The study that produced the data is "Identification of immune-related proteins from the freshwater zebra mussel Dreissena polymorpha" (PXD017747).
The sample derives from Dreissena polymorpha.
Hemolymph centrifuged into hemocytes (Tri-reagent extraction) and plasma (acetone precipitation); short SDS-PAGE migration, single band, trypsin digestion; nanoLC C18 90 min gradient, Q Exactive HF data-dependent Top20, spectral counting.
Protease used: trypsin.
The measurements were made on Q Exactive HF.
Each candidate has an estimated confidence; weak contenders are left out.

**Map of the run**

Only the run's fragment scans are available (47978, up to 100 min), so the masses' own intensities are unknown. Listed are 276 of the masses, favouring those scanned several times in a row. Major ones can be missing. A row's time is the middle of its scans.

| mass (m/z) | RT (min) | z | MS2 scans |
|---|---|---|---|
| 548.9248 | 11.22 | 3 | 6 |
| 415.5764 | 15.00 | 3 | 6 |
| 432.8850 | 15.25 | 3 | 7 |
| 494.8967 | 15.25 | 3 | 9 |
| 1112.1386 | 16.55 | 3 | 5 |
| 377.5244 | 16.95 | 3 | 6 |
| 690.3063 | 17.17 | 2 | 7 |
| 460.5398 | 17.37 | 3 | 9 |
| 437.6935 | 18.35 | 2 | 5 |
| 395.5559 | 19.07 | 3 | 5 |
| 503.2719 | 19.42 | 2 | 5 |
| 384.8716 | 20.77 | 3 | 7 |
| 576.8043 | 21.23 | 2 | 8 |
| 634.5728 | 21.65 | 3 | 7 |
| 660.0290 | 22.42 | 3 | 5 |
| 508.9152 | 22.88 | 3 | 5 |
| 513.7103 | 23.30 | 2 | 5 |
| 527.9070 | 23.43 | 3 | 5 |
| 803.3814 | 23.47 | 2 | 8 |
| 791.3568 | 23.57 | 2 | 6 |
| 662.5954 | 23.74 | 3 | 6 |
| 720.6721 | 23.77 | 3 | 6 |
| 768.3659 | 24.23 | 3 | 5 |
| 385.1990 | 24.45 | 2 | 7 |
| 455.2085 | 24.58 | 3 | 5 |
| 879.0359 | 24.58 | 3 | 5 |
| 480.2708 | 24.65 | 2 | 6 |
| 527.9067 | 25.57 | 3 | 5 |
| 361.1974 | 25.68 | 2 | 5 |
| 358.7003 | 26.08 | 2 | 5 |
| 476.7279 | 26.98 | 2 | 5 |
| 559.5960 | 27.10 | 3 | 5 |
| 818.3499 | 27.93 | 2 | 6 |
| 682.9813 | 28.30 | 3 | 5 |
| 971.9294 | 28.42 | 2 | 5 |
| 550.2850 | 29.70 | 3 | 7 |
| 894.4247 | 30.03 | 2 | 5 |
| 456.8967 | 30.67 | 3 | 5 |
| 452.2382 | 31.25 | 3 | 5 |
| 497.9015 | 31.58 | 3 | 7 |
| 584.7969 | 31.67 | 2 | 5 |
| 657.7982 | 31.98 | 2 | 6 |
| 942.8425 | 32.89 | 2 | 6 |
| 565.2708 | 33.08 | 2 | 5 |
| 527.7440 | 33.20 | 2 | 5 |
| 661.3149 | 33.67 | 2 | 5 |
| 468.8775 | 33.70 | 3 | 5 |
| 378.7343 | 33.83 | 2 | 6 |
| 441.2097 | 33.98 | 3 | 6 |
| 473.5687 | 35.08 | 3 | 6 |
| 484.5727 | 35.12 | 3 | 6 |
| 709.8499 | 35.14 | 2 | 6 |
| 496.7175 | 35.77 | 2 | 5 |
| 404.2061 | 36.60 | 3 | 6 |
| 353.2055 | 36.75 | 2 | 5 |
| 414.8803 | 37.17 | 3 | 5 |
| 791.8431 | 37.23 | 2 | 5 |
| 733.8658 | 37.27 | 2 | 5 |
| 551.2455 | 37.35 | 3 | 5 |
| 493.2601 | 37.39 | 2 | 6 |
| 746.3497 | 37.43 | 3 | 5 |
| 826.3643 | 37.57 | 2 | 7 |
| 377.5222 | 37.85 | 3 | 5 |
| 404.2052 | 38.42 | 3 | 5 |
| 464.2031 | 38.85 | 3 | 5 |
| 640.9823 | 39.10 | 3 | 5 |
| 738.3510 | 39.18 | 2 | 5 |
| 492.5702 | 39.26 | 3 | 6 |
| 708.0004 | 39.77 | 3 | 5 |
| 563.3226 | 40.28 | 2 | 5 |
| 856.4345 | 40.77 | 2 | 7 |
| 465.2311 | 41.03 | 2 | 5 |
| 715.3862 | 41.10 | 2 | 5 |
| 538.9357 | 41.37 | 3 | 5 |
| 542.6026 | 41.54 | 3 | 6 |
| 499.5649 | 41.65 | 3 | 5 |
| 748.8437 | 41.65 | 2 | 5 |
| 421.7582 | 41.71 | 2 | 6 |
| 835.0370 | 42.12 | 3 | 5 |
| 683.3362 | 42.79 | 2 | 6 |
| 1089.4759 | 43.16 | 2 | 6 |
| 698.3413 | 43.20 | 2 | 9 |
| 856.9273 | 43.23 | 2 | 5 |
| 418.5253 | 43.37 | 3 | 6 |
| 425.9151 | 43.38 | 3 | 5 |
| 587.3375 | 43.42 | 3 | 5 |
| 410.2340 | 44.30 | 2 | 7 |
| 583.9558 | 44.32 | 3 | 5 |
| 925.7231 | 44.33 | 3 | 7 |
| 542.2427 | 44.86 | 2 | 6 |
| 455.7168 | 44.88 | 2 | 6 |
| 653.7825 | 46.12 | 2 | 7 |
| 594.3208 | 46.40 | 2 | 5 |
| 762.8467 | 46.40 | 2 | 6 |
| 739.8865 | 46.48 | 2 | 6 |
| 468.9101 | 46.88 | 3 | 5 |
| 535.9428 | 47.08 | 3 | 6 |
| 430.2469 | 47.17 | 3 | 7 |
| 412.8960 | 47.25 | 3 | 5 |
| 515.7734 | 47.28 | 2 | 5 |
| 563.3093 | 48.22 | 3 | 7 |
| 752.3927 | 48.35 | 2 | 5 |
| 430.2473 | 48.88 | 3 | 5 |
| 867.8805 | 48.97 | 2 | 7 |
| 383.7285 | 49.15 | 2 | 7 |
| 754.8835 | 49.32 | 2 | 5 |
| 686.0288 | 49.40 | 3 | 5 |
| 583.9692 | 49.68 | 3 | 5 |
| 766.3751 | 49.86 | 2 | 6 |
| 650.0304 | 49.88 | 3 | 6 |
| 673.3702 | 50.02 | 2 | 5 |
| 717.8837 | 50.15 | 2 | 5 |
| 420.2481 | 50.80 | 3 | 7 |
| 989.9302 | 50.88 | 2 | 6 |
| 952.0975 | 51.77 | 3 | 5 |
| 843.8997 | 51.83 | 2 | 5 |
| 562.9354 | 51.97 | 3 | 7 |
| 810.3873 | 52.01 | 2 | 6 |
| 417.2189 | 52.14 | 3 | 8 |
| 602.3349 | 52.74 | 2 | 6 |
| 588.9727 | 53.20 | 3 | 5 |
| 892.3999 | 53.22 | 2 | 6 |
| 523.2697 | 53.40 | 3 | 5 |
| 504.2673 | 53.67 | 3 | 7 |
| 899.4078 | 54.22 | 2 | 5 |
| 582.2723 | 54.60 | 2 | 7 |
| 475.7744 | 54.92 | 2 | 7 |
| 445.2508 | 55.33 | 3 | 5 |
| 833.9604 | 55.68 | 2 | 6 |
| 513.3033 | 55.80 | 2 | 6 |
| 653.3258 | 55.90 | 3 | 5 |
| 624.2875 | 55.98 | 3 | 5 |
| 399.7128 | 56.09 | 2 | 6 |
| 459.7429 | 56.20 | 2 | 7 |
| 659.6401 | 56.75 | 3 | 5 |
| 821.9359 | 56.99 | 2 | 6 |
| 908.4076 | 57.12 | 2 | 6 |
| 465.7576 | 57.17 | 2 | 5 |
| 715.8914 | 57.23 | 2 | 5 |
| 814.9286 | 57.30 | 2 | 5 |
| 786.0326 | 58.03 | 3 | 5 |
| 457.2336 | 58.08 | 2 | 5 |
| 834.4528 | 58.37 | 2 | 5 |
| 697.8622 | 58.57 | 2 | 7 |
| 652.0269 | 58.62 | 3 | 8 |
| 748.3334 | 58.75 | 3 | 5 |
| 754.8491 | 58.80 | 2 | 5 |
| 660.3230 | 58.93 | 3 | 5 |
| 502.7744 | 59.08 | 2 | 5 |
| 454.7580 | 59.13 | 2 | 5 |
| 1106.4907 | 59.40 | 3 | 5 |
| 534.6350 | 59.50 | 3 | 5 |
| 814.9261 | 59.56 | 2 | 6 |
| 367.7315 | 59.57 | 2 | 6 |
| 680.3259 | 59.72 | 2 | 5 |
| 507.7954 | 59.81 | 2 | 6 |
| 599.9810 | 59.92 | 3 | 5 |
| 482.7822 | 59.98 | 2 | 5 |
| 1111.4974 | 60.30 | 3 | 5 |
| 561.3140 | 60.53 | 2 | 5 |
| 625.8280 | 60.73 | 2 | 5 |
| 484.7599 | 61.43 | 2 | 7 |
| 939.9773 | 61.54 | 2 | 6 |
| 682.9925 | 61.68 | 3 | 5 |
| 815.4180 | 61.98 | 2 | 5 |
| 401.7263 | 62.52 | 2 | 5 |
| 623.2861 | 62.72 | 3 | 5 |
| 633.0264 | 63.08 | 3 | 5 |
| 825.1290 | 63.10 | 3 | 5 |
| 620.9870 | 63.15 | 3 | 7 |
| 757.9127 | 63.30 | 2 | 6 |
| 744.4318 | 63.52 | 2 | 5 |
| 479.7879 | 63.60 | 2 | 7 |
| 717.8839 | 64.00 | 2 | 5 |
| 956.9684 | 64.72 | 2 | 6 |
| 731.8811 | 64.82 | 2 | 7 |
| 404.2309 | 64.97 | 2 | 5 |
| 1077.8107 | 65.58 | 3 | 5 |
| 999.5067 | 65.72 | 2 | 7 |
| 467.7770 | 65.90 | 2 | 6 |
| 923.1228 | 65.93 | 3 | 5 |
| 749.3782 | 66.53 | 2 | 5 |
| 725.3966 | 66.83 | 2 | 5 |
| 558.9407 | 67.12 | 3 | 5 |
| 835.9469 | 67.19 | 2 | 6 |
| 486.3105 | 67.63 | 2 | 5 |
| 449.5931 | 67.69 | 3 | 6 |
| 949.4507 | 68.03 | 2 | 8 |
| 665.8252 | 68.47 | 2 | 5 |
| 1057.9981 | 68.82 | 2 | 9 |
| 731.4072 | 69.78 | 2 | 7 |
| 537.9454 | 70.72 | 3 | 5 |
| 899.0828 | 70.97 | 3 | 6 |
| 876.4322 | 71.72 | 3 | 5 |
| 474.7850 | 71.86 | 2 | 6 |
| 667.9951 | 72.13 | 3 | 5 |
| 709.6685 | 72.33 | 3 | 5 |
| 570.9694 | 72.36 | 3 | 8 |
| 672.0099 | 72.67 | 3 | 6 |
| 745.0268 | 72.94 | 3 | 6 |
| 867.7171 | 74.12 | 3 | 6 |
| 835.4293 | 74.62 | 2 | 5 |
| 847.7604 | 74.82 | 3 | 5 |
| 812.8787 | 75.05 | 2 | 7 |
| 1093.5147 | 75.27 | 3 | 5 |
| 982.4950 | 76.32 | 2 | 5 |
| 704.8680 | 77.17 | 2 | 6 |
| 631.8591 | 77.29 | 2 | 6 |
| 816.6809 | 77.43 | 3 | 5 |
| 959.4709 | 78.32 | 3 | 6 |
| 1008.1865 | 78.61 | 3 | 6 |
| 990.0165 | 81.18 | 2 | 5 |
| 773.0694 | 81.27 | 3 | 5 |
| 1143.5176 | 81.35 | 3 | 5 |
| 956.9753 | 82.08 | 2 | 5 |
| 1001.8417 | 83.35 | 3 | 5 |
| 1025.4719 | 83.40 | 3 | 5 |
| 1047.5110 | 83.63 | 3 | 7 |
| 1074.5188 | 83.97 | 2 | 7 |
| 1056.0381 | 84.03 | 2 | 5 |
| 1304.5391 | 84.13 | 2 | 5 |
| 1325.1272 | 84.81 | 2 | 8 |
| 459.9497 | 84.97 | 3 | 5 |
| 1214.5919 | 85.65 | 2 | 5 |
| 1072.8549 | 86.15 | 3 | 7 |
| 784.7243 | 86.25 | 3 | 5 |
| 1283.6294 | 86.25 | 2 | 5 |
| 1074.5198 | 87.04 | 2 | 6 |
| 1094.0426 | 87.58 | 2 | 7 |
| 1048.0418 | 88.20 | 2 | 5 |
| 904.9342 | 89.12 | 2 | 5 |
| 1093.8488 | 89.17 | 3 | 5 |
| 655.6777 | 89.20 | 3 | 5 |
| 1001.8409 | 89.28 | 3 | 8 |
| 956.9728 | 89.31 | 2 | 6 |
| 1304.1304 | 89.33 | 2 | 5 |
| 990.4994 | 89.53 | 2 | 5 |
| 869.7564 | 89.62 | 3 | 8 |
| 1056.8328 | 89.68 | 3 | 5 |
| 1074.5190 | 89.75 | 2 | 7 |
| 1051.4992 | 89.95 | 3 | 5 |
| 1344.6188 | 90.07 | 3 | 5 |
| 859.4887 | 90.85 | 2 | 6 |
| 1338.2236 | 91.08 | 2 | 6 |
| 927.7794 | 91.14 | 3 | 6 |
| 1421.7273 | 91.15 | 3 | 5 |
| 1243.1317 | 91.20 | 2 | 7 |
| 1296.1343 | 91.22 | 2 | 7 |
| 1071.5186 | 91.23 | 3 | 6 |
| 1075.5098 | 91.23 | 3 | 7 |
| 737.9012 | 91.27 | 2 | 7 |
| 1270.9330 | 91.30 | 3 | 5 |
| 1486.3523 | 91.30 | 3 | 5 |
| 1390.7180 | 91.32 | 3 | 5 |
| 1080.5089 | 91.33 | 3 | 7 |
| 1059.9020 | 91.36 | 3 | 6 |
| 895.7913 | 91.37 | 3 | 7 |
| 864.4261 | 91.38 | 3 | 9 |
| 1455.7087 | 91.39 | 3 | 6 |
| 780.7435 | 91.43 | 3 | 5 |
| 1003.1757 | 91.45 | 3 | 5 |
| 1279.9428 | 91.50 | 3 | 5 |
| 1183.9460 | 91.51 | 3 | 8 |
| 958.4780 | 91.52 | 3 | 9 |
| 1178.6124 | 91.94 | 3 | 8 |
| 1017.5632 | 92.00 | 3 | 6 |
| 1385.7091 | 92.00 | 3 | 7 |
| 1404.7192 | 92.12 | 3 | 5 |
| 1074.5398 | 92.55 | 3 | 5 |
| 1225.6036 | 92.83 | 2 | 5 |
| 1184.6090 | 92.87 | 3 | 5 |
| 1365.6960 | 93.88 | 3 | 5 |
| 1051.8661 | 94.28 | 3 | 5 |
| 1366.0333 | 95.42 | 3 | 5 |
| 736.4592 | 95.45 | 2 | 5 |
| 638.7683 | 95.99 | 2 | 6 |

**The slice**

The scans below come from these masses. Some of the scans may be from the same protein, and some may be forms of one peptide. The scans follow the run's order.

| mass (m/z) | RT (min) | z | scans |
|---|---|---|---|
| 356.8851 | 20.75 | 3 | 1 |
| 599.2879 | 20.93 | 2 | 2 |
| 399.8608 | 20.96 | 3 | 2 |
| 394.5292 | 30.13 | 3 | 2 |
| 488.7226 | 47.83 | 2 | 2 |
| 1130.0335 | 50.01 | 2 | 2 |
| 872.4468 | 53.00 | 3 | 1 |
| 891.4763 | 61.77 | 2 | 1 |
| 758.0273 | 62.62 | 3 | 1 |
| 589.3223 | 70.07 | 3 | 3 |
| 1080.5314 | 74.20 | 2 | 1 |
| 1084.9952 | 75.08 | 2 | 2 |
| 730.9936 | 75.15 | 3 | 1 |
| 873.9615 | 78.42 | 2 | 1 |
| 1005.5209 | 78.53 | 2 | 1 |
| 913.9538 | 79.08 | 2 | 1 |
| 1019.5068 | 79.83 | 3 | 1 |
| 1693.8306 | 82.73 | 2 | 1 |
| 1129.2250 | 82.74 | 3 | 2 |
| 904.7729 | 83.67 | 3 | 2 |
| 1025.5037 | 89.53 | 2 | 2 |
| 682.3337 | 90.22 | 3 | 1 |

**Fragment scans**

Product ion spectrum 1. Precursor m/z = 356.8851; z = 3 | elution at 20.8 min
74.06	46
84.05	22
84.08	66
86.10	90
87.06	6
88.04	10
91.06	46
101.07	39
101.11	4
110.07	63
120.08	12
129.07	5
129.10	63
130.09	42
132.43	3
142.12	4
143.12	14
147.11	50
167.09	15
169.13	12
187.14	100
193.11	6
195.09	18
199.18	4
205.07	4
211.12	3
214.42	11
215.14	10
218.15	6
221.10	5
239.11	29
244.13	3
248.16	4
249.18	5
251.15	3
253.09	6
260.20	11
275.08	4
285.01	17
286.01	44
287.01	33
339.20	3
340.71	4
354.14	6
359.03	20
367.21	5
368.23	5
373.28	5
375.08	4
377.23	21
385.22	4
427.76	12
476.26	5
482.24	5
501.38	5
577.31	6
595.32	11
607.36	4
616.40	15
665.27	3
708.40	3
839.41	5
Peptide call: TLTHDKLLK
Conf.: near certain, 99%
Ions assigned: 187.14 y3++; 86.10 imm(L/I); 84.08 imm(K-NH3); 129.10 y1-H2O; 110.07 imm(H); 147.11 y1; 74.06 y1++; 130.09 y1-NH3; 239.11 int TH; 377.23 y6++; 616.40 y5; 427.76 y7++; 260.20 y2; 215.14 b2; 88.04 imm(D); 253.09 int HD; 354.14 int THD; 368.23 y6-H2O++; 373.28 y3; 501.38 y4; 482.24 int THDK; 221.10 int TH-H2O; 101.11 imm(K); 211.12 int TH-CO

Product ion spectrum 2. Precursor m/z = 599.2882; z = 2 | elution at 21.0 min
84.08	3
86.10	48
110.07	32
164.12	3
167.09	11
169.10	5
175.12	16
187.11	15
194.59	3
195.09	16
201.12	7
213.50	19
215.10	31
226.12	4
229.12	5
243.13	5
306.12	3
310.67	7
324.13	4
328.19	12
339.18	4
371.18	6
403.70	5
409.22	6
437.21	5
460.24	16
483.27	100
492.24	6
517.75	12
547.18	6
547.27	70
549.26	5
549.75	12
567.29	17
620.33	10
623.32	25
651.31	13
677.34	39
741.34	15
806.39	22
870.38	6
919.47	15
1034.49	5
Peptide call: VDLEGHPQM[Oxidation]R
Conf.: near certain, 99%
Ions assigned: 483.27 y4-CH4SO; 547.27 y4; 86.10 imm(L/I); 677.34 y6-CH4SO; 110.07 imm(H); 215.10 b2; 623.32 a6; 806.39 y7-CH4SO; 567.29 prec-CH4SO++; 195.09 int GH; 175.12 y1; 460.24 y8-CH4SO++; 741.34 y6; 187.11 a2; 651.31 b6; 549.75 y9++; 328.19 b3; 517.75 y9-CH4SO++; 167.09 int GH-CO; 620.33 y5-CH4SO; 201.12 int DL-CO; 371.18 y6++; 870.38 y7; 492.24 y8++; 243.13 int LE; 437.21 int LEGH; 229.12 int DL; 226.12 int PQ; 339.18 y6-CH4SO++; 324.13 int EGH; 306.12 int EGH-H2O

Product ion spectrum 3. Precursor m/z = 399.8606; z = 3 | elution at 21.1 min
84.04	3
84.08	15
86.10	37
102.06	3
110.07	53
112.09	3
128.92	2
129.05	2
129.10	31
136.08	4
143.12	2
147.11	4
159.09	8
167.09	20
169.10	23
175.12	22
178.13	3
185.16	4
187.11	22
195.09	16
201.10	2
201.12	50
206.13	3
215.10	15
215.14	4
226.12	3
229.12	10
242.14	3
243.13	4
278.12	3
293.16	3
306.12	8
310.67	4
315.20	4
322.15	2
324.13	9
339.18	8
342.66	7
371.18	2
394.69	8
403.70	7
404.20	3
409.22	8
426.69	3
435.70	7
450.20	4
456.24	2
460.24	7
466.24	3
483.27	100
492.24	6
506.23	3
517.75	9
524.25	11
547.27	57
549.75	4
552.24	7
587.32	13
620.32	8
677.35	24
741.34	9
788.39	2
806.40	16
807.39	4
Same neutral mass as scan 2, in a different charge state and at about the same time. Recurring here: that scan's b2, y1, y4, y6, y6++, y8++ and y9++.
Peptide call: VDLEGHPQM[Oxidation]R
Conf.: near certain, 99%
Ions assigned: 483.27 y4-CH4SO; 547.27 y4; 110.07 imm(H); 86.10 imm(L/I); 677.35 y6-CH4SO; 187.11 a2; 175.12 y1; 215.10 b2; 741.34 y6; 517.75 y9-CH4SO++; 324.13 int EGH; 339.18 y6-CH4SO++; 306.12 int EGH-H2O; 620.32 y5-CH4SO; 342.66 y5++; 403.70 y7-CH4SO++; 460.24 y8-CH4SO++; 435.70 y7++; 492.24 y8++; 310.67 y5-CH4SO++; 549.75 y9++; 112.09 imm(R-NH3); 102.06 imm(E); 84.04 imm(E-H2O); 426.69 y7-H2O++; 371.18 y6++; 322.15 y2

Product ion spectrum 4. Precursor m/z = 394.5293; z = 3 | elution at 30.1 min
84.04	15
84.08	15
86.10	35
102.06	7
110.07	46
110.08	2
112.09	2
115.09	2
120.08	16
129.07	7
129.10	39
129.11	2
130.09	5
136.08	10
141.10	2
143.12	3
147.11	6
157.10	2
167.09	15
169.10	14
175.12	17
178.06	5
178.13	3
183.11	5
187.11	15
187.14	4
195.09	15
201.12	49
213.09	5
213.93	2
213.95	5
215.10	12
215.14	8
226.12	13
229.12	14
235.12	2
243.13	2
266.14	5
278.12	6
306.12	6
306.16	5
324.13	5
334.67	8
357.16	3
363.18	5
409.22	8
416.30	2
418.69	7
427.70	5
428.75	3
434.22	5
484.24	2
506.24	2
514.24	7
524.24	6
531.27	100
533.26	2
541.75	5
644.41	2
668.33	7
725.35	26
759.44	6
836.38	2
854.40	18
Compared with scan 3, the neutral mass is about 15.99 Da lighter. The peaks in common include that scan's b2 and y1. Moved by the same mass, divided by the ion's charge: that scan's y2 to 306.16, y4 to 531.27, y5++ to 334.67, y6 to 725.35, y6++ to 363.18.
Peptide call: VDLEGHPQMR
Conf.: near certain, 99%
Ions assigned: 531.27 y4; 201.12 int DL-CO; 110.07 imm(H); 86.10 imm(L/I); 725.35 y6; 854.40 y7; 175.12 y1; 187.11 a2; 195.09 int GH; 167.09 int GH-CO; 84.04 imm(E-H2O); 229.12 int DL; 226.12 int PQ; 215.10 b2; 215.14 int LE-CO; 334.67 y5++; 514.24 b5; 102.06 imm(E); 668.33 y5; 418.69 y7-H2O++; 306.12 int EGH-H2O; 306.16 y2; 434.22 y3; 324.13 int EGH; 363.18 y6++; 427.70 y7++; 266.14 y4++; 541.75 y9++; 357.16 int PQM; 243.13 int LE; 484.24 y8++; 112.09 imm(R-NH3); 836.38 y7-H2O; 129.11 imm(R); 235.12 int HP

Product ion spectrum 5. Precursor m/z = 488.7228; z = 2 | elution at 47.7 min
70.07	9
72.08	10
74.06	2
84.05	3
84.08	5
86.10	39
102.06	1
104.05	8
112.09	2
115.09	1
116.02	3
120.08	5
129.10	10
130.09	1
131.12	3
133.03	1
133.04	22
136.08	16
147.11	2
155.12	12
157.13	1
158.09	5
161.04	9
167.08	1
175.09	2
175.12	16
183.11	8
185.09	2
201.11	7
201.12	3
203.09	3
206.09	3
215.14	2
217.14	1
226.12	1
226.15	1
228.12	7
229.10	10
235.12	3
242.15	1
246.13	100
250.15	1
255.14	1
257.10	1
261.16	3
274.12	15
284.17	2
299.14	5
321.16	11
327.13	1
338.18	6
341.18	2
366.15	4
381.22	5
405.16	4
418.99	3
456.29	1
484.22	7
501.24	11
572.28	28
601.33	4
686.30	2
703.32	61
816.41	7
Peptide call: C[Carbamidomethyl]LMAYYR
Conf.: near certain, 99%
Ions assigned: 246.13 a2; 703.32 y5; 86.10 imm(L/I); 572.28 y4; 133.04 a1; 175.12 y1; 136.08 imm(Y); 274.12 b2; 321.16 y2-NH3; 501.24 y3; 104.05 imm(M); 816.41 y6; 484.22 y3-NH3; 338.18 y2; 299.14 int YY-CO; 158.09 y1-NH3; 366.15 int MAY; 405.16 b3; 203.09 int MA; 112.09 imm(R-NH3); 686.30 y5-NH3; 175.09 int MA-CO; 327.13 int YY

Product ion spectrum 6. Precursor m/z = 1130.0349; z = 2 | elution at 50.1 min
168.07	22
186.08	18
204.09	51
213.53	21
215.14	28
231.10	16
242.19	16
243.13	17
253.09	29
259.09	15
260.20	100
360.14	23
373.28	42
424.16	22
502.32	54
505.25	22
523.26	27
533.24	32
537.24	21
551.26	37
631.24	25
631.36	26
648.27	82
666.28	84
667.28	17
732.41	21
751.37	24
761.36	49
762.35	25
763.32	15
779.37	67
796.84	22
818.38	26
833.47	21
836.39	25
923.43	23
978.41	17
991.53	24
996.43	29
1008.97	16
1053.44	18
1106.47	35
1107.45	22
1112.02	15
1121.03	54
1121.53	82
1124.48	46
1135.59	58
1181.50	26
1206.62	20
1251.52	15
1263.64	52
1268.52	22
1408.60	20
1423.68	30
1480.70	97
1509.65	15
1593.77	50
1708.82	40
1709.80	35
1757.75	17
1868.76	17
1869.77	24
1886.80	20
Peptide call: EIGNHDLGC[Carbamidomethyl]GAGSGTTTEEILK
Conf.: near certain, 99%
Ions assigned: 260.20 y2; 1480.70 y15; 666.28 b6; 1121.53 prec-NH3++; 648.27 b6-H2O; 779.37 b7; 1135.59 y11; 1121.03 prec-H2O++; 502.32 y4; 1263.64 y13; 1593.77 y16; 761.36 b7-H2O; 1124.48 b11; 373.28 y3; 1708.82 y17; 551.26 b5; 1106.47 b11-H2O; 533.24 b5-H2O; 1423.68 y14; 253.09 int HD; 996.43 b9; 215.14 a2; 523.26 a5; 631.36 y5; 818.38 b8-H2O; 1181.50 b12; 762.35 b7-NH3; 836.39 b8; 1869.77 b19-NH3; 751.37 a7; 991.53 y9; 923.43 y18++; 360.14 int TEE; 424.16 int GNHD; 1107.45 b11-NH3; 1268.52 b13; 732.41 y6; 833.47 y7; 1886.80 b19; 1206.62 y12; 1408.60 b15-H2O; 1053.44 b10; 978.41 b9-H2O; 1757.75 b18; 1868.76 b19-H2O; 243.13 b2; 242.19 y2-H2O; 231.10 int TE; 1008.97 y20++; 259.09 int EE; 1509.65 b16-H2O; 1251.52 b13-NH3

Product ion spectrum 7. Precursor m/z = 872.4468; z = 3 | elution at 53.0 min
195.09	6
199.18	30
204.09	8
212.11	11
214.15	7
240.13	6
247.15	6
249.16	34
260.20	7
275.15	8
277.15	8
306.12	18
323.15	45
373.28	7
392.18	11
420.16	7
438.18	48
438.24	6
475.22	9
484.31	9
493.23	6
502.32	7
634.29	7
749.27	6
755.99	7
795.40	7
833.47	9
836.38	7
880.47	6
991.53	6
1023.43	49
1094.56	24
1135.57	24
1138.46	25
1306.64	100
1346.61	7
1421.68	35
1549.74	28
Peptide call: LLKEIGNHDLGC[Carbamidomethyl]GAGSGTTTEEILK at M+2
Conf.: very likely, 90%
Ions assigned: 199.18 a2; 1135.57 y11; 484.31 b4; 833.47 y7; 502.32 y4; 260.20 y2; 373.28 y3; 991.53 y9

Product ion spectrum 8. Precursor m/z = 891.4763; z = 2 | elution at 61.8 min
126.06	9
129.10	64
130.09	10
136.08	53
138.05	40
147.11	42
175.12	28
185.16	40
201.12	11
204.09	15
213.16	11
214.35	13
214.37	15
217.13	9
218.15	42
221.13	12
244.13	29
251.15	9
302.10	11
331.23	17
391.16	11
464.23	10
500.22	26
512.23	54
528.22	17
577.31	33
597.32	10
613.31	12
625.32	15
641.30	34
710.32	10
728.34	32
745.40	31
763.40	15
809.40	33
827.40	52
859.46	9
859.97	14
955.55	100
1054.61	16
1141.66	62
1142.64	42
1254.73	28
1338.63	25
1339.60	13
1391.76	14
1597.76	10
Peptide call: TAAM[Oxidation]HLSVPLGEDIIAK
Conf.: near certain, 99%
Ions assigned: 955.55 y9; 129.10 y1-H2O; 1141.66 y11; 512.23 int PLGED; 827.40 b8; 147.11 y1; 218.15 y2; 641.30 b6; 577.31 b6-CH4SO; 809.40 b8-H2O; 728.34 b7; 745.40 y7; 244.13 b3; 1254.73 y12; 500.22 a5; 1338.63 b13; 331.23 y3; 528.22 b5; 1054.61 y10; 625.32 int PLGEDI; 763.40 b8-CH4SO; 1391.76 y13; 613.31 a6; 302.10 int GED; 201.12 y2-NH3; 391.16 b4; 130.09 y1-NH3; 710.32 b7-H2O; 251.15 int HL

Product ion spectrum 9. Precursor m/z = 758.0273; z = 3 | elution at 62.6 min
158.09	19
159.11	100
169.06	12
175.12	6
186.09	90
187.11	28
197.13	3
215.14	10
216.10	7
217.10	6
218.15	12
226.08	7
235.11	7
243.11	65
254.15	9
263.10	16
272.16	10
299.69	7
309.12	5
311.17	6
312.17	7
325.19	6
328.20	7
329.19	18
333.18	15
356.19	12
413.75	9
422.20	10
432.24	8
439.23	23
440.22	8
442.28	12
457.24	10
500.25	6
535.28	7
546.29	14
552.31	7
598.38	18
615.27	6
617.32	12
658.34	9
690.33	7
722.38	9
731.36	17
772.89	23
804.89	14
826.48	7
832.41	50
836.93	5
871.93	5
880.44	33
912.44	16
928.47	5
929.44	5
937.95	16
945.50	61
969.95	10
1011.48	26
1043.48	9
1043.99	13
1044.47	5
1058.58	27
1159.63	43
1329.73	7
Peptide call: SVFDSQTQYQM[Oxidation]DIDRLPGR
Conf.: near certain, 99%
Ions assigned: 159.11 a2; 880.44 y15-CH4SO++; 187.11 b2; 1011.48 y17-CH4SO++; 772.89 y13-CH4SO++; 158.09 y1-NH3; 329.19 y3; 598.38 y5; 912.44 y15++; 937.95 y16-CH4SO++; 804.89 y13++; 1043.99 y17++ iso1; 442.28 y4; 969.95 y16++; 658.34 y11-CH4SO++; 1043.48 y17++; 413.75 y7++; 826.48 y7; 690.33 y11++; 299.69 y5++; 312.17 y3-NH3; 175.12 y1; 500.25 int DIDR
Probably co-isolated: NAGLTILTNANVDAK, charge 2, m/z 757.91; its peaks: 186.09 b2; 218.15 y2; 243.11 b3; 333.18 y3; 356.19 b4; 432.24 y4; 457.24 b5; 546.29 y5; 617.32 y6; 731.36 y7; 832.41 y8; 945.50 y9; 1058.58 y10; 1159.63 y11; 1329.73 y13

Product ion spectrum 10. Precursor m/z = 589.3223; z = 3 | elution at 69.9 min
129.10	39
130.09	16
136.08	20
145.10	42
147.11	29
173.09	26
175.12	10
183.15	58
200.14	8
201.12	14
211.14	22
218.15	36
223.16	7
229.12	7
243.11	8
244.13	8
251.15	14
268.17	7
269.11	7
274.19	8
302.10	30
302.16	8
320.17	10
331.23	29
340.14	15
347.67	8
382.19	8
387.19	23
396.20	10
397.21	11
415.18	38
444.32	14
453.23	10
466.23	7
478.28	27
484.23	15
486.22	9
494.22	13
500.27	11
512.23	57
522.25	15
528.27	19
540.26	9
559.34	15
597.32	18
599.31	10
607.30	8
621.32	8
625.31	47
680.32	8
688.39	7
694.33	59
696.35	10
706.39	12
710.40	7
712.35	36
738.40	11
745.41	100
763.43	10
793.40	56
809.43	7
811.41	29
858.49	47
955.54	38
Compared with scan 8, the neutral mass is about 15.99 Da lighter. Shared peaks include that scan's b3, y1, y2, y3, y7 and y9. Moved by the same mass: scan 8's b5 to 512.23, b6 to 625.31, b7 to 712.35, b8 to 811.41.
Peptide call: TAAMHLSVPLGEDIIAK
Conf.: near certain, 99%
Ions assigned: 745.41 y7; 694.33 b7-H2O; 183.15 int PL-CO; 512.23 b5; 793.40 b8-H2O; 858.49 y8; 625.31 b6; 145.10 a2; 129.10 y1-H2O; 415.18 int LGED; 955.54 y9; 218.15 y2; 712.35 b7; 302.10 int GED; 811.41 b8; 331.23 y3; 147.11 y1; 478.28 y9++; 173.09 b2; 211.14 int PL; 130.09 y1-NH3; 340.14 int AMH; 484.23 a5; 559.34 y5; 251.15 int HL; 444.32 y4; 201.12 y2-NH3; 494.22 b5-H2O; 397.21 b8-H2O++; 453.23 int AMHL; 200.14 y2-H2O; 347.67 b7-H2O++; 244.13 b3; 382.19 int MHL; 607.30 b6-H2O; 223.16 int HL-CO; 688.39 y6; 269.11 int MH; 268.17 int PLG; 229.12 int DI

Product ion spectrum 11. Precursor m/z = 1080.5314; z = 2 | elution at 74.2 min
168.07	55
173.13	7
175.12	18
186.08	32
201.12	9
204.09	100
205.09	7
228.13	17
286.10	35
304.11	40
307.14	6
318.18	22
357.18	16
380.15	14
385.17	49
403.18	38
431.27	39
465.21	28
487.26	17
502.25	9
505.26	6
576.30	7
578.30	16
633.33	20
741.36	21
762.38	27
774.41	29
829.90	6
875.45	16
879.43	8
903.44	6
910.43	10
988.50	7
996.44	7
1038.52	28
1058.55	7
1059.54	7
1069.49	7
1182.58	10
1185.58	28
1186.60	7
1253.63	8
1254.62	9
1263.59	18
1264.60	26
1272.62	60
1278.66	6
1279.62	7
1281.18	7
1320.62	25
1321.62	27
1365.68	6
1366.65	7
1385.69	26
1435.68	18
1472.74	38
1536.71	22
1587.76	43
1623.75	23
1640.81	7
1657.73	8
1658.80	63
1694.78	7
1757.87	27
Peptide call: SDTVVADSLSFYIESDQRK
Conf.: near certain, 99%
Ions assigned: 1658.80 y14; 1272.62 y10; 385.17 b4-H2O; 1587.76 y13; 304.11 b3; 431.27 y3; 1472.74 y12; 403.18 b4; 286.10 b3-H2O; 1185.58 y9; 1038.52 y8; 1757.87 y15; 762.38 y6; 1385.69 y11; 633.33 y5; 875.45 y7; 502.25 b5; 201.12 int TV; 1254.62 y10-H2O; 879.43 y15++; 173.13 int TV-CO; 1640.81 y14-H2O; 829.90 y14++

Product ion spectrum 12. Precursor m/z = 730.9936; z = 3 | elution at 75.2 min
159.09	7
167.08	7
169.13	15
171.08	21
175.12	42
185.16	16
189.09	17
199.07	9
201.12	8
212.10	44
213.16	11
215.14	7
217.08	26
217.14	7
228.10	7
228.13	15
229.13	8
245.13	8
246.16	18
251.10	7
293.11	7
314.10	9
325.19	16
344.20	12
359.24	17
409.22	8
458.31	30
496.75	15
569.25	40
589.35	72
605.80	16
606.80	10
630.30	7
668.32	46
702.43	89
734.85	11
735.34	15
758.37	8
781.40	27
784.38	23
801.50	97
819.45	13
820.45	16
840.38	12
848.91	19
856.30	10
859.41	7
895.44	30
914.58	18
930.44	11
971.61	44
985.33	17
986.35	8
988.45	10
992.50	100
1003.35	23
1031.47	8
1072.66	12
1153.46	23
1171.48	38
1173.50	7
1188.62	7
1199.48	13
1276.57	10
Peptide call: ESDYEVEEPVPNIVC[Carbamidomethyl]YAR plus a sodium ion in place of a proton (+21.982 Da), site not determined
Conf.: very likely, 90%
Ions assigned: 992.50 y8; 668.32 y5; 212.10 int PN; 175.12 y1; 569.25 y4; 1171.48 a10; 895.44 y7; 781.40 y6; 217.08 b2; 1003.35 b8; 784.38 y13++; 848.91 y14++; 246.16 y2; 189.09 a2; 325.19 int PNI; 185.16 int IV-CO; 735.34 y12++ iso1; 496.75 y8++; 228.13 int NI; 1199.48 b10; 840.38 y14-NH3++; 213.16 int IV; 930.44 y15++; 734.85 y12++; 856.30 b7-H2O; 199.07 b2-H2O; 314.10 b3-H2O; 229.13 y2-NH3; 1031.47 y17++; 409.22 y3; 293.11 int YE; 1188.62 y10

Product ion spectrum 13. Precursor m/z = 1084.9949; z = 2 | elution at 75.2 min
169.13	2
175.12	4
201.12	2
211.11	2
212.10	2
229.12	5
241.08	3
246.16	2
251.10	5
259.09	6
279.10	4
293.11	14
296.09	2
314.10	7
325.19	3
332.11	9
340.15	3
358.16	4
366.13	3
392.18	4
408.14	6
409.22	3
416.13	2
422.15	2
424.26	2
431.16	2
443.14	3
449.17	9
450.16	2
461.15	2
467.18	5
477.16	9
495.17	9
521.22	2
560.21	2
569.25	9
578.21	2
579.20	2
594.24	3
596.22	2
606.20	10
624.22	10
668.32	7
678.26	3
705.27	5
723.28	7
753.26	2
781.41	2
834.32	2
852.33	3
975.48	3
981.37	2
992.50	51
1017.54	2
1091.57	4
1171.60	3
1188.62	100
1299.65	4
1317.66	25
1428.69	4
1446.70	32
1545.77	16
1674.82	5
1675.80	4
Against scan 12, the neutral mass is about 21.98 Da lighter. Recurring here: that scan's y1, y2, y3, y4, y5, y6, y8 and y10. Moved by the same mass: that scan's b8 to 981.37.
Peptide call: ESDYEVEEPVPNIVC[Carbamidomethyl]YAR
Conf.: near certain, 99%
Ions assigned: 1188.62 y10; 992.50 y8; 1446.70 y12; 1317.66 y11; 1545.77 y13; 293.11 int YE; 624.22 b5; 606.20 b5-H2O; 569.25 y4; 477.16 b4-H2O; 495.17 b4; 332.11 b3; 723.28 b6; 668.32 y5; 314.10 b3-H2O; 408.14 int DYE; 259.09 int EE; 467.18 a4; 251.10 int DY-CO; 229.12 int EV; 1674.82 y14; 705.27 b6-H2O; 358.16 int EVE; 392.18 int YEV; 1428.69 y12-H2O; 175.12 y1; 1299.65 y11-H2O; 1091.57 y9; 279.10 int DY; 852.33 b7; 975.48 y8-NH3; 325.19 int PNI; 409.22 y3; 241.08 int EE-H2O; 366.13 int SDY; 340.15 int EVE-H2O; 1171.60 y10-NH3; 521.22 int YEVE; 781.41 y6; 981.37 b8; 246.16 y2; 211.11 int EV-H2O; 596.22 a5; 834.32 b7-H2O; 201.12 int EV-CO; 424.26 int VPNI; 212.10 int PN

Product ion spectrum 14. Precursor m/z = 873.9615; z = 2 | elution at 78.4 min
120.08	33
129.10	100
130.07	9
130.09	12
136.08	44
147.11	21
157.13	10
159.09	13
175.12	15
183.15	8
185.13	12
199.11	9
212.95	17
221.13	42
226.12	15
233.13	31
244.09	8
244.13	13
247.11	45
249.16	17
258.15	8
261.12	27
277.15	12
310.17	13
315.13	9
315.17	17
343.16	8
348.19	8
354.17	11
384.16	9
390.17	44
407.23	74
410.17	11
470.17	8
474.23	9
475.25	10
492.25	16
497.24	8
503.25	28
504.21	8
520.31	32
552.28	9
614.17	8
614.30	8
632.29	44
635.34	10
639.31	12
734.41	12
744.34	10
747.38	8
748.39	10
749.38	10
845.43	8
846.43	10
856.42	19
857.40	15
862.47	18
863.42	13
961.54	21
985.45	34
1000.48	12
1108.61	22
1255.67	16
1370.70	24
Peptide call: TFKDFFVQVDLPYK
Conf.: near certain, 99%
Ions assigned: 129.10 y1-H2O; 407.23 y3; 136.08 imm(Y); 221.13 a2; 120.08 imm(F); 520.31 y4; 1370.70 y11; 1108.61 y9; 147.11 y1; 961.54 y8; 862.47 y7; 492.25 b4; 1255.67 y10; 310.17 y2; 130.09 y1-NH3; 734.41 y6; 639.31 b5; 410.17 int DFF; 635.34 y5; 474.23 b4-H2O; 614.30 b10++; 845.43 y7-NH3; 343.16 int QVD

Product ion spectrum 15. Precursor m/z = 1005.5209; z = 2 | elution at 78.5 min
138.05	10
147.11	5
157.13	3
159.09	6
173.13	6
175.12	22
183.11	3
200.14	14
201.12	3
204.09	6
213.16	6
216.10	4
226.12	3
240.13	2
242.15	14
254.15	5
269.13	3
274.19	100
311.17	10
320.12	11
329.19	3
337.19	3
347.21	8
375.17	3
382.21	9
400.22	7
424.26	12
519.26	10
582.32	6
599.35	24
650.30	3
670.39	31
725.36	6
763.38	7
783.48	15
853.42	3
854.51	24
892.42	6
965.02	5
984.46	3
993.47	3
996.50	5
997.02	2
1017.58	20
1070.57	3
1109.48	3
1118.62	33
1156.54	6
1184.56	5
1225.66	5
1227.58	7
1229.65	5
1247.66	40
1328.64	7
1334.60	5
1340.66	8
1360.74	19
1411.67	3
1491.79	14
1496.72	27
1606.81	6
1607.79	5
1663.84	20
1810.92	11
Peptide call: AKFGDMLETYAIAPIDVR
Conf.: near certain, 99%
Ions assigned: 274.19 y2; 1247.66 y11; 1118.62 y10; 670.39 y6; 854.51 y8; 599.35 y5; 175.12 y1; 1017.58 y9; 1663.84 y15; 1360.74 y12; 783.48 y7; 1491.79 y13; 200.14 b2; 320.12 int FGD; 1810.92 y16; 519.26 b5; 1340.66 b12; 347.21 b3; 763.38 b7; 1227.58 b11; 1606.81 y14; 892.42 b8; 582.32 y5-NH3; 1156.54 b10; 1229.65 y11-H2O; 650.30 b6; 183.11 b2-NH3; 993.47 b9

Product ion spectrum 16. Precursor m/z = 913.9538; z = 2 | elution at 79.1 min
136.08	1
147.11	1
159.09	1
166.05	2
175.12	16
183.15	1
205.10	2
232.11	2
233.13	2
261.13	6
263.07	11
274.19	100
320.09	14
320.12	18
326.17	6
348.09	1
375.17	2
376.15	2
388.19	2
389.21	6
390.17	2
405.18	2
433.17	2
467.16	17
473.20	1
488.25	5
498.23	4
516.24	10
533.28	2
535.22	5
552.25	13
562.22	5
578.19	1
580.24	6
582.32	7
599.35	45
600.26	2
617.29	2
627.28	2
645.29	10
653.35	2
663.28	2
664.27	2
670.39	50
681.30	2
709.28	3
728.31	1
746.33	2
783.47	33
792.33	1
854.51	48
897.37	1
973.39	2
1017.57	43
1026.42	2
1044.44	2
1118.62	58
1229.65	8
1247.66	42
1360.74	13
Against scan 15, this peptide measures about 183.13 Da lighter. The peaks in common include scan 15's y5, y6, y7, y8, y9, y10, y11 and y12. Shifted by that mass: scan 15's b6 to 467.16 (b4 here), b7 to 580.24 (b5 here), b8 to 709.28 (b6 here), b10 to 973.39 (b8 here), b11 to 1044.44 (b9 here).
Peptide call: FGDM[Oxidation]LETYAIAPIDVR
Conf.: near certain, 99%
Ions assigned: 274.19 y2; 1118.62 y10; 670.39 y6; 854.51 y8; 599.35 y5; 1017.57 y9; 1247.66 y11; 783.47 y7; 320.12 b3; 467.16 b4; 175.12 y1; 320.09 int GDM[Oxidation]; 552.25 a5; 1360.74 y12; 263.07 int DM[Oxidation]; 645.29 b6-CH4SO; 516.24 b5-CH4SO; 1229.65 y11-H2O; 582.32 y5-NH3; 580.24 b5; 326.17 int PID; 389.21 y3; 261.13 int M[Oxidation]L; 709.28 b6; 390.17 int M[Oxidation]LE; 1044.44 b9; 233.13 int M[Oxidation]L-CO; 376.15 int DM[Oxidation]L; 973.39 b8; 433.17 int GDM[Oxidation]L; 746.33 b7-CH4SO; 1026.42 b9-H2O; 205.10 b2; 136.08 imm(Y); 792.33 b7-H2O

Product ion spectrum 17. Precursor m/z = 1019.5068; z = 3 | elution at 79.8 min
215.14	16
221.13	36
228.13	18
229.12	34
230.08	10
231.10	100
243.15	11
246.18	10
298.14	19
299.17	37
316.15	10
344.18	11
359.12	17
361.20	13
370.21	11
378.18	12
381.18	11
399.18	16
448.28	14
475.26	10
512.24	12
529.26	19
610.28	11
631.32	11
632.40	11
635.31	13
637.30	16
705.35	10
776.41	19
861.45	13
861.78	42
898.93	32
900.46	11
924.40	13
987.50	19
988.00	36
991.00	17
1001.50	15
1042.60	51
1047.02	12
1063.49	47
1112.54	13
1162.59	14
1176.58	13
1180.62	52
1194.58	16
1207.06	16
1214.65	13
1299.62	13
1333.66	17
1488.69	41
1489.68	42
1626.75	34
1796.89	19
Peptide call: DSITEWTIQAIGISEDDGPHIAESKDVK at M+2
Conf.: very likely, 85%
Ions assigned: 1180.62 y11; 1626.75 y15; 898.93 y17++; 776.41 y7; 298.14 b3-H2O; 1796.89 y17; 991.00 y19++; 399.18 b4-H2O; 635.31 int PHIAES; 361.20 y3; 344.18 y3-NH3; 370.21 int QAIG; 316.15 b3; 246.18 y2

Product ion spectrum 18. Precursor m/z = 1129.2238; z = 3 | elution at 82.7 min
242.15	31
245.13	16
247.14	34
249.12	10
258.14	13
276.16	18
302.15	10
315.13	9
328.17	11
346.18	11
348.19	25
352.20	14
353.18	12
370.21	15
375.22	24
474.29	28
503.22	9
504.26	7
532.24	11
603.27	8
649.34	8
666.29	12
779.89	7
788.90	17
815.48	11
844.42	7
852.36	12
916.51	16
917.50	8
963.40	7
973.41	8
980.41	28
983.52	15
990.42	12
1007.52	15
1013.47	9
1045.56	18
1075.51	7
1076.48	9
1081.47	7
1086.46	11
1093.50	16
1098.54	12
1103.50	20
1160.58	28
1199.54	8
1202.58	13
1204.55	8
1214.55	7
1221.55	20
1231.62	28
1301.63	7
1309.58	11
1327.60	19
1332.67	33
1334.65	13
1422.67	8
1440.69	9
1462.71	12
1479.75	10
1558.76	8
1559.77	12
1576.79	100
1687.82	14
Peptide call: VFTPGFSNYGEQIQLQPFTADETNNIVVEK
Conf.: near certain, 99%
Ions assigned: 1576.79 y14; 247.14 b2; 1332.67 y12; 242.15 int QI; 474.29 y4; 1231.62 y11; 1160.58 y10; 348.19 b3; 375.22 y3; 1327.60 b12; 276.16 y2; 1045.56 y9; 788.90 y14++; 245.13 int PF; 916.51 y8; 370.21 int QIQ; 1687.82 y15-NH3; 258.14 y2-H2O; 1462.71 y13-NH3; 1559.77 y14-NH3; 666.29 int PGFSNY; 328.17 int FTP-H2O; 346.18 int FTP; 1309.58 b12-H2O; 532.24 int PFTAD; 1479.75 y13; 302.15 int PGF; 249.12 int FT; 1013.47 b9; 1440.69 b13; 315.13 int GEQ; 649.34 b6; 1199.54 b11; 1422.67 b13-H2O; 779.89 y14-H2O++; 844.42 y15-NH3++

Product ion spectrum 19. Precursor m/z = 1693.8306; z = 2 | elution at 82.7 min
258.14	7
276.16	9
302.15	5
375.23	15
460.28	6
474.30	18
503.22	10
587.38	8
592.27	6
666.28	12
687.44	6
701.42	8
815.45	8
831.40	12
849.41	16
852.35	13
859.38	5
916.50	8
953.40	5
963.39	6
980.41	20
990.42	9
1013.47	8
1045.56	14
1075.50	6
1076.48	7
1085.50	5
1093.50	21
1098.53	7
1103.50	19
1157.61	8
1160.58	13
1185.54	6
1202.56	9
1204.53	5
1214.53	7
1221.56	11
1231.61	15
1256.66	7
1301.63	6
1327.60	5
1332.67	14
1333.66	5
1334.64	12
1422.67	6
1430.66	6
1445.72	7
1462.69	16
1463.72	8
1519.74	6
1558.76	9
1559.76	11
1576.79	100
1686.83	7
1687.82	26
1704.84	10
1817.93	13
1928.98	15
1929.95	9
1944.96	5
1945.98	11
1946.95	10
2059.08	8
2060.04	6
Peptide call: VFTPGFSNYGEQIQLQPFTADETNNIVVEK at M+1
Conf.: near certain, 98%
Ions assigned: 1576.79 y14; 1687.82 y15-NH3; 474.30 y4; 1462.69 y13-NH3; 1231.61 y11; 1928.98 y17-NH3; 375.23 y3; 1332.67 y12; 1045.56 y9; 1160.58 y10; 1817.93 y16; 1945.98 y17; 1559.76 y14-NH3; 503.22 int PGFSN; 1704.84 y15; 1558.76 y14-H2O; 276.16 y2; 815.45 y7; 701.42 y6; 2059.08 y18; 587.38 y5; 916.50 y8; 1013.47 b9; 1686.83 y15-H2O; 258.14 y2-H2O; 1422.67 b13-H2O; 1519.74 y27++; 1327.60 b12; 302.15 int PGF

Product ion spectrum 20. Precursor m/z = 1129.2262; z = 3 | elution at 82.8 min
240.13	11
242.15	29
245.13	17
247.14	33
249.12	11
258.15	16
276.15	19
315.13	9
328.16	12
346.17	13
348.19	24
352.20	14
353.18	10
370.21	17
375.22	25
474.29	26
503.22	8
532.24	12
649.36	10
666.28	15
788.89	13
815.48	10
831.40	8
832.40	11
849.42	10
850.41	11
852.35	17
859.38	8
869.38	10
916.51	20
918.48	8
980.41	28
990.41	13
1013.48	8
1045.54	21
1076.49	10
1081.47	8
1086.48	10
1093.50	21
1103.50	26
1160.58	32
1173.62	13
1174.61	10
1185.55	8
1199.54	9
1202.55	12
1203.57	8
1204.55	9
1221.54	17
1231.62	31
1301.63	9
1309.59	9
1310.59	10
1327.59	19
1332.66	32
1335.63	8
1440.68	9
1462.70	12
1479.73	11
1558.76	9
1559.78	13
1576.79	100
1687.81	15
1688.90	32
The same precursor as scan 18 and at about the same time. Shared peaks include scan 18's y8, y9, y10, y11, y12, y13, y14 and y14++.
Peptide call: VFTPGFSNYGEQIQLQPFTADETNNIVVEK
Conf.: near certain, 99%
Ions assigned: 1576.79 y14; 247.14 b2; 1160.58 y10; 1332.66 y12; 1231.62 y11; 242.15 int QI; 474.29 y4; 375.22 y3; 348.19 b3; 1045.54 y9; 916.51 y8; 276.15 y2; 1327.59 b12; 245.13 int PF; 370.21 int QIQ; 258.15 y2-H2O; 1687.81 y15-NH3; 666.28 int PGFSNY; 346.17 int FTP; 1559.78 y14-NH3; 788.89 y14++; 328.16 int FTP-H2O; 532.24 int PFTAD; 1462.70 y13-NH3; 249.12 int FT; 1479.73 y13; 832.40 b8-H2O; 850.41 b8; 1310.59 b12-NH3; 1199.54 b11; 1440.68 b13; 315.13 int GEQ; 1558.76 y14-H2O; 1309.59 b12-H2O; 1013.48 b9; 503.22 int PGFSN

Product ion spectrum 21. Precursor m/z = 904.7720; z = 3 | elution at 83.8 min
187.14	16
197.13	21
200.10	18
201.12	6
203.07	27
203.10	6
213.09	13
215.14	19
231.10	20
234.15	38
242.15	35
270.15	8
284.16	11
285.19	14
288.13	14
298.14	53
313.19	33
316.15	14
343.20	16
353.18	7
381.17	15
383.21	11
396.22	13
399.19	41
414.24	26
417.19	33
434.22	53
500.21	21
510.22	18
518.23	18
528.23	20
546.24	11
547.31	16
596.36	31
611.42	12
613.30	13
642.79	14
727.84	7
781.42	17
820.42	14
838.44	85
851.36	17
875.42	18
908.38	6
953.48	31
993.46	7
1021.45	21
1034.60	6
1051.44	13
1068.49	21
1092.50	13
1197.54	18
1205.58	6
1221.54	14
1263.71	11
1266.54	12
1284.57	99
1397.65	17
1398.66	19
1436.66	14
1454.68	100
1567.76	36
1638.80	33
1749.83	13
Peptide call: DSITEWTIQAIGISEDDGPHIAESK
Conf.: near certain, 99%
Ions assigned: 1454.68 y14; 1284.57 y12; 838.44 y8; 434.22 y4; 298.14 b3-H2O; 399.19 b4-H2O; 234.15 y2; 1567.76 y15; 242.15 int IQ; 313.19 int IQA; 1638.80 y16; 417.19 b4; 953.48 y9; 203.07 b2; 414.24 int TIQA; 197.13 int IT-H2O; 1068.49 y10; 231.10 int TE; 528.23 b5-H2O; 1398.66 y13 iso1; 215.14 int IT; 200.10 int QA; 1197.54 y11; 875.42 y17-NH3++; 781.42 y7; 1397.65 y13; 343.20 int TIQ; 547.31 y5; 187.14 int IT-CO; 316.15 b3; 820.42 y8-H2O; 288.13 int WT; 642.79 y12++; 1436.66 y14-H2O; 1749.83 y17-NH3; 213.09 int TE-H2O; 1266.54 y12-H2O; 546.24 b5; 727.84 y14++; 203.10 int TE-CO; 201.12 int SI

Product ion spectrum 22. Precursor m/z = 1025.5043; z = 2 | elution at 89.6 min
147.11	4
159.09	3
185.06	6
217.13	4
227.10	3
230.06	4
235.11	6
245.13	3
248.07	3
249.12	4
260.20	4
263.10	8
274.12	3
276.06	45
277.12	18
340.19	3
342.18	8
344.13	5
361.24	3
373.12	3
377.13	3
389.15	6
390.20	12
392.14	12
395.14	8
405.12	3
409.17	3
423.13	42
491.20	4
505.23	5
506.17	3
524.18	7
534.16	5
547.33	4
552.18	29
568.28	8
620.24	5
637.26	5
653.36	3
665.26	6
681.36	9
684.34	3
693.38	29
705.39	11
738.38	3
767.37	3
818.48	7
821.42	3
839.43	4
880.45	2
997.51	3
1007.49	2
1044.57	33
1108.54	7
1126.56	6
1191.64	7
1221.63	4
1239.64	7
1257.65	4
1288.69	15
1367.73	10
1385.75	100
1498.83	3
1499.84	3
Peptide call: C[Carbamidomethyl]DFELPPFPEIGTWTIK
Conf.: near certain, 99%
Ions assigned: 1385.75 y12; 276.06 b2; 423.13 b3; 1044.57 y9; 552.18 b4; 693.38 y12++; 277.12 int FE; 1288.69 y11; 392.14 int DFE; 390.20 int FEL; 705.39 y6; 1367.73 y12-H2O; 681.36 int PPFPEI; 395.14 a3; 342.18 int PPF; 263.10 int DF; 568.28 int PPFPE; 524.18 a4; 818.48 y7; 1191.64 y10; 235.11 int DF-CO; 665.26 b5; 534.16 b4-H2O; 505.23 int DFEL; 637.26 a5; 260.20 y2; 147.11 y1; 217.13 int PF-CO; 249.12 int FE-CO; 547.33 y4; 405.12 b3-H2O; 1499.84 y13 iso1; 245.13 int PF; 1498.83 y13; 361.24 y3; 159.09 imm(W); 340.19 int ELP; 227.10 int PE; 248.07 a2

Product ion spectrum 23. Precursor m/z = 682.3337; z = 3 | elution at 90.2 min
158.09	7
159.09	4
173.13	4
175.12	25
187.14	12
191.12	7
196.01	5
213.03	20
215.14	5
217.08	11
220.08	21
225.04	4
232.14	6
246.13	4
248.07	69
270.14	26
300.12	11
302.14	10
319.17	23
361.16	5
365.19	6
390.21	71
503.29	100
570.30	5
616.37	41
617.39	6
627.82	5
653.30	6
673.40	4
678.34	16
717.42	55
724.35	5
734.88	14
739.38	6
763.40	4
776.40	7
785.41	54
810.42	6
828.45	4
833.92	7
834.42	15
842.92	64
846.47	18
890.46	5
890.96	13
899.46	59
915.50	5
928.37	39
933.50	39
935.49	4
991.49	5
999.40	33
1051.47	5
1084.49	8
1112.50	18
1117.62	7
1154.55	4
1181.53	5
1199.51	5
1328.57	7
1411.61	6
Peptide call: SC[Carbamidomethyl]LDTLTDALSETLLASGR and a sodium ion in place of a proton (+21.982 Da), position not fixed by the fragments
Conf.: very likely, 90%
Ions assigned: 503.29 y5; 390.21 y4; 248.07 b2; 842.92 y16++; 899.46 y17++; 717.42 y7; 785.41 y15++; 616.37 y6; 928.37 b8; 933.50 y9; 999.40 b9; 175.12 y1; 319.17 y3; 220.08 a2; 1112.50 b10; 846.47 y8; 678.34 y13++; 734.88 y14++; 890.96 y17-NH3++; 187.14 int TL-CO; 217.08 int DT; 302.14 y3-NH3; 1084.49 a10; 1117.62 y11; 833.92 y16-H2O++; 158.09 y1-NH3; 1328.57 b12; 776.40 y15-H2O++; 232.14 y2; 1411.61 b13-H2O; 627.82 y12++; 1199.51 b11; 890.46 y17-H2O++; 915.50 y9-H2O; 1181.53 b11-H2O; 361.16 b3; 215.14 int TL; 828.45 y8-H2O

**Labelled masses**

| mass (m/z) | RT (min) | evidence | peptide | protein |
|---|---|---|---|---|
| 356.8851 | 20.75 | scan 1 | TLTHDKLLK | NTR domain-containing protein (A0A9D4E2J1) |
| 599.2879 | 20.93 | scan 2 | VDLEGHPQM[Oxidation]R | NTR domain-containing protein (A0A9D4E2J1) |
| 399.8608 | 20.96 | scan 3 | VDLEGHPQM[Oxidation]R | NTR domain-containing protein (A0A9D4E2J1) |
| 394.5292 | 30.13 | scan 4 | VDLEGHPQMR | NTR domain-containing protein (A0A9D4E2J1) |
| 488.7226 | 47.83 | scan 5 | C[Carbamidomethyl]LMAYYR | NTR domain-containing protein (A0A9D4E2J1) |
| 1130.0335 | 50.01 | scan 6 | EIGNHDLGC[Carbamidomethyl]GAGSGTTTEEILK | NTR domain-containing protein (A0A9D4E2J1) |
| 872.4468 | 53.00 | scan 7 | LLKEIGNHDLGC[Carbamidomethyl]GAGSGTTTEEILK at M+2 | NTR domain-containing protein (A0A9D4E2J1) |
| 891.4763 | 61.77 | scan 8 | TAAM[Oxidation]HLSVPLGEDIIAK | NTR domain-containing protein (A0A9D4E2J1) |
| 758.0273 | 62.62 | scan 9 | SVFDSQTQYQM[Oxidation]DIDRLPGR | NTR domain-containing protein (A0A9D4E2J1) |
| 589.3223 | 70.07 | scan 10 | TAAMHLSVPLGEDIIAK | NTR domain-containing protein (A0A9D4E2J1) |
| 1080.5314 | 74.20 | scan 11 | SDTVVADSLSFYIESDQRK | NTR domain-containing protein (A0A9D4E2J1) |
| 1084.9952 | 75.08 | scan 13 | ESDYEVEEPVPNIVC[Carbamidomethyl]YAR | NTR domain-containing protein (A0A9D4E2J1) |
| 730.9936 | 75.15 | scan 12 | ESDYEVEEPVPNIVC[Carbamidomethyl]YAR with a sodium ion in place of a proton (+21.982 Da) (unlocalised) | NTR domain-containing protein (A0A9D4E2J1) |
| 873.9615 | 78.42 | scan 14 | TFKDFFVQVDLPYK | NTR domain-containing protein (A0A9D4E2J1) |
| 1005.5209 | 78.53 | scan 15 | AKFGDMLETYAIAPIDVR | NTR domain-containing protein (A0A9D4E2J1) |
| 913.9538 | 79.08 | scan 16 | FGDM[Oxidation]LETYAIAPIDVR | NTR domain-containing protein (A0A9D4E2J1) |
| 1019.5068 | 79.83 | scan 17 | DSITEWTIQAIGISEDDGPHIAESKDVK at M+2 | NTR domain-containing protein (A0A9D4E2J1) |
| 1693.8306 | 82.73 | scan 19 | VFTPGFSNYGEQIQLQPFTADETNNIVVEK at M+1 | NTR domain-containing protein (A0A9D4E2J1) |
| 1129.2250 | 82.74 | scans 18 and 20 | VFTPGFSNYGEQIQLQPFTADETNNIVVEK | NTR domain-containing protein (A0A9D4E2J1) |
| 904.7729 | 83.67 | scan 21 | DSITEWTIQAIGISEDDGPHIAESK | NTR domain-containing protein (A0A9D4E2J1) |
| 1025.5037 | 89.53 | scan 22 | C[Carbamidomethyl]DFELPPFPEIGTWTIK | NTR domain-containing protein (A0A9D4E2J1) |
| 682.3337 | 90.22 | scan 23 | SC[Carbamidomethyl]LDTLTDALSETLLASGR and a sodium ion in place of a proton (+21.982 Da), position not fixed by the fragments | NTR domain-containing protein (A0A9D4E2J1) |

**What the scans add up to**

- Scans 1, 2, 3, 4, 5, 6, 7, 8, 9, 10, 11, 12, 13, 14, 15, 16, 17, 18, 19, 20, 21, 22 and 23: 17 peptides of NTR domain-containing protein (DPMN_172131, A0A9D4E2J1). These scans cover residues 195-229, 436-475, 506-522, 538-556, 603-633, 702-719, 734-778 and 810-851 of its 1747 residues.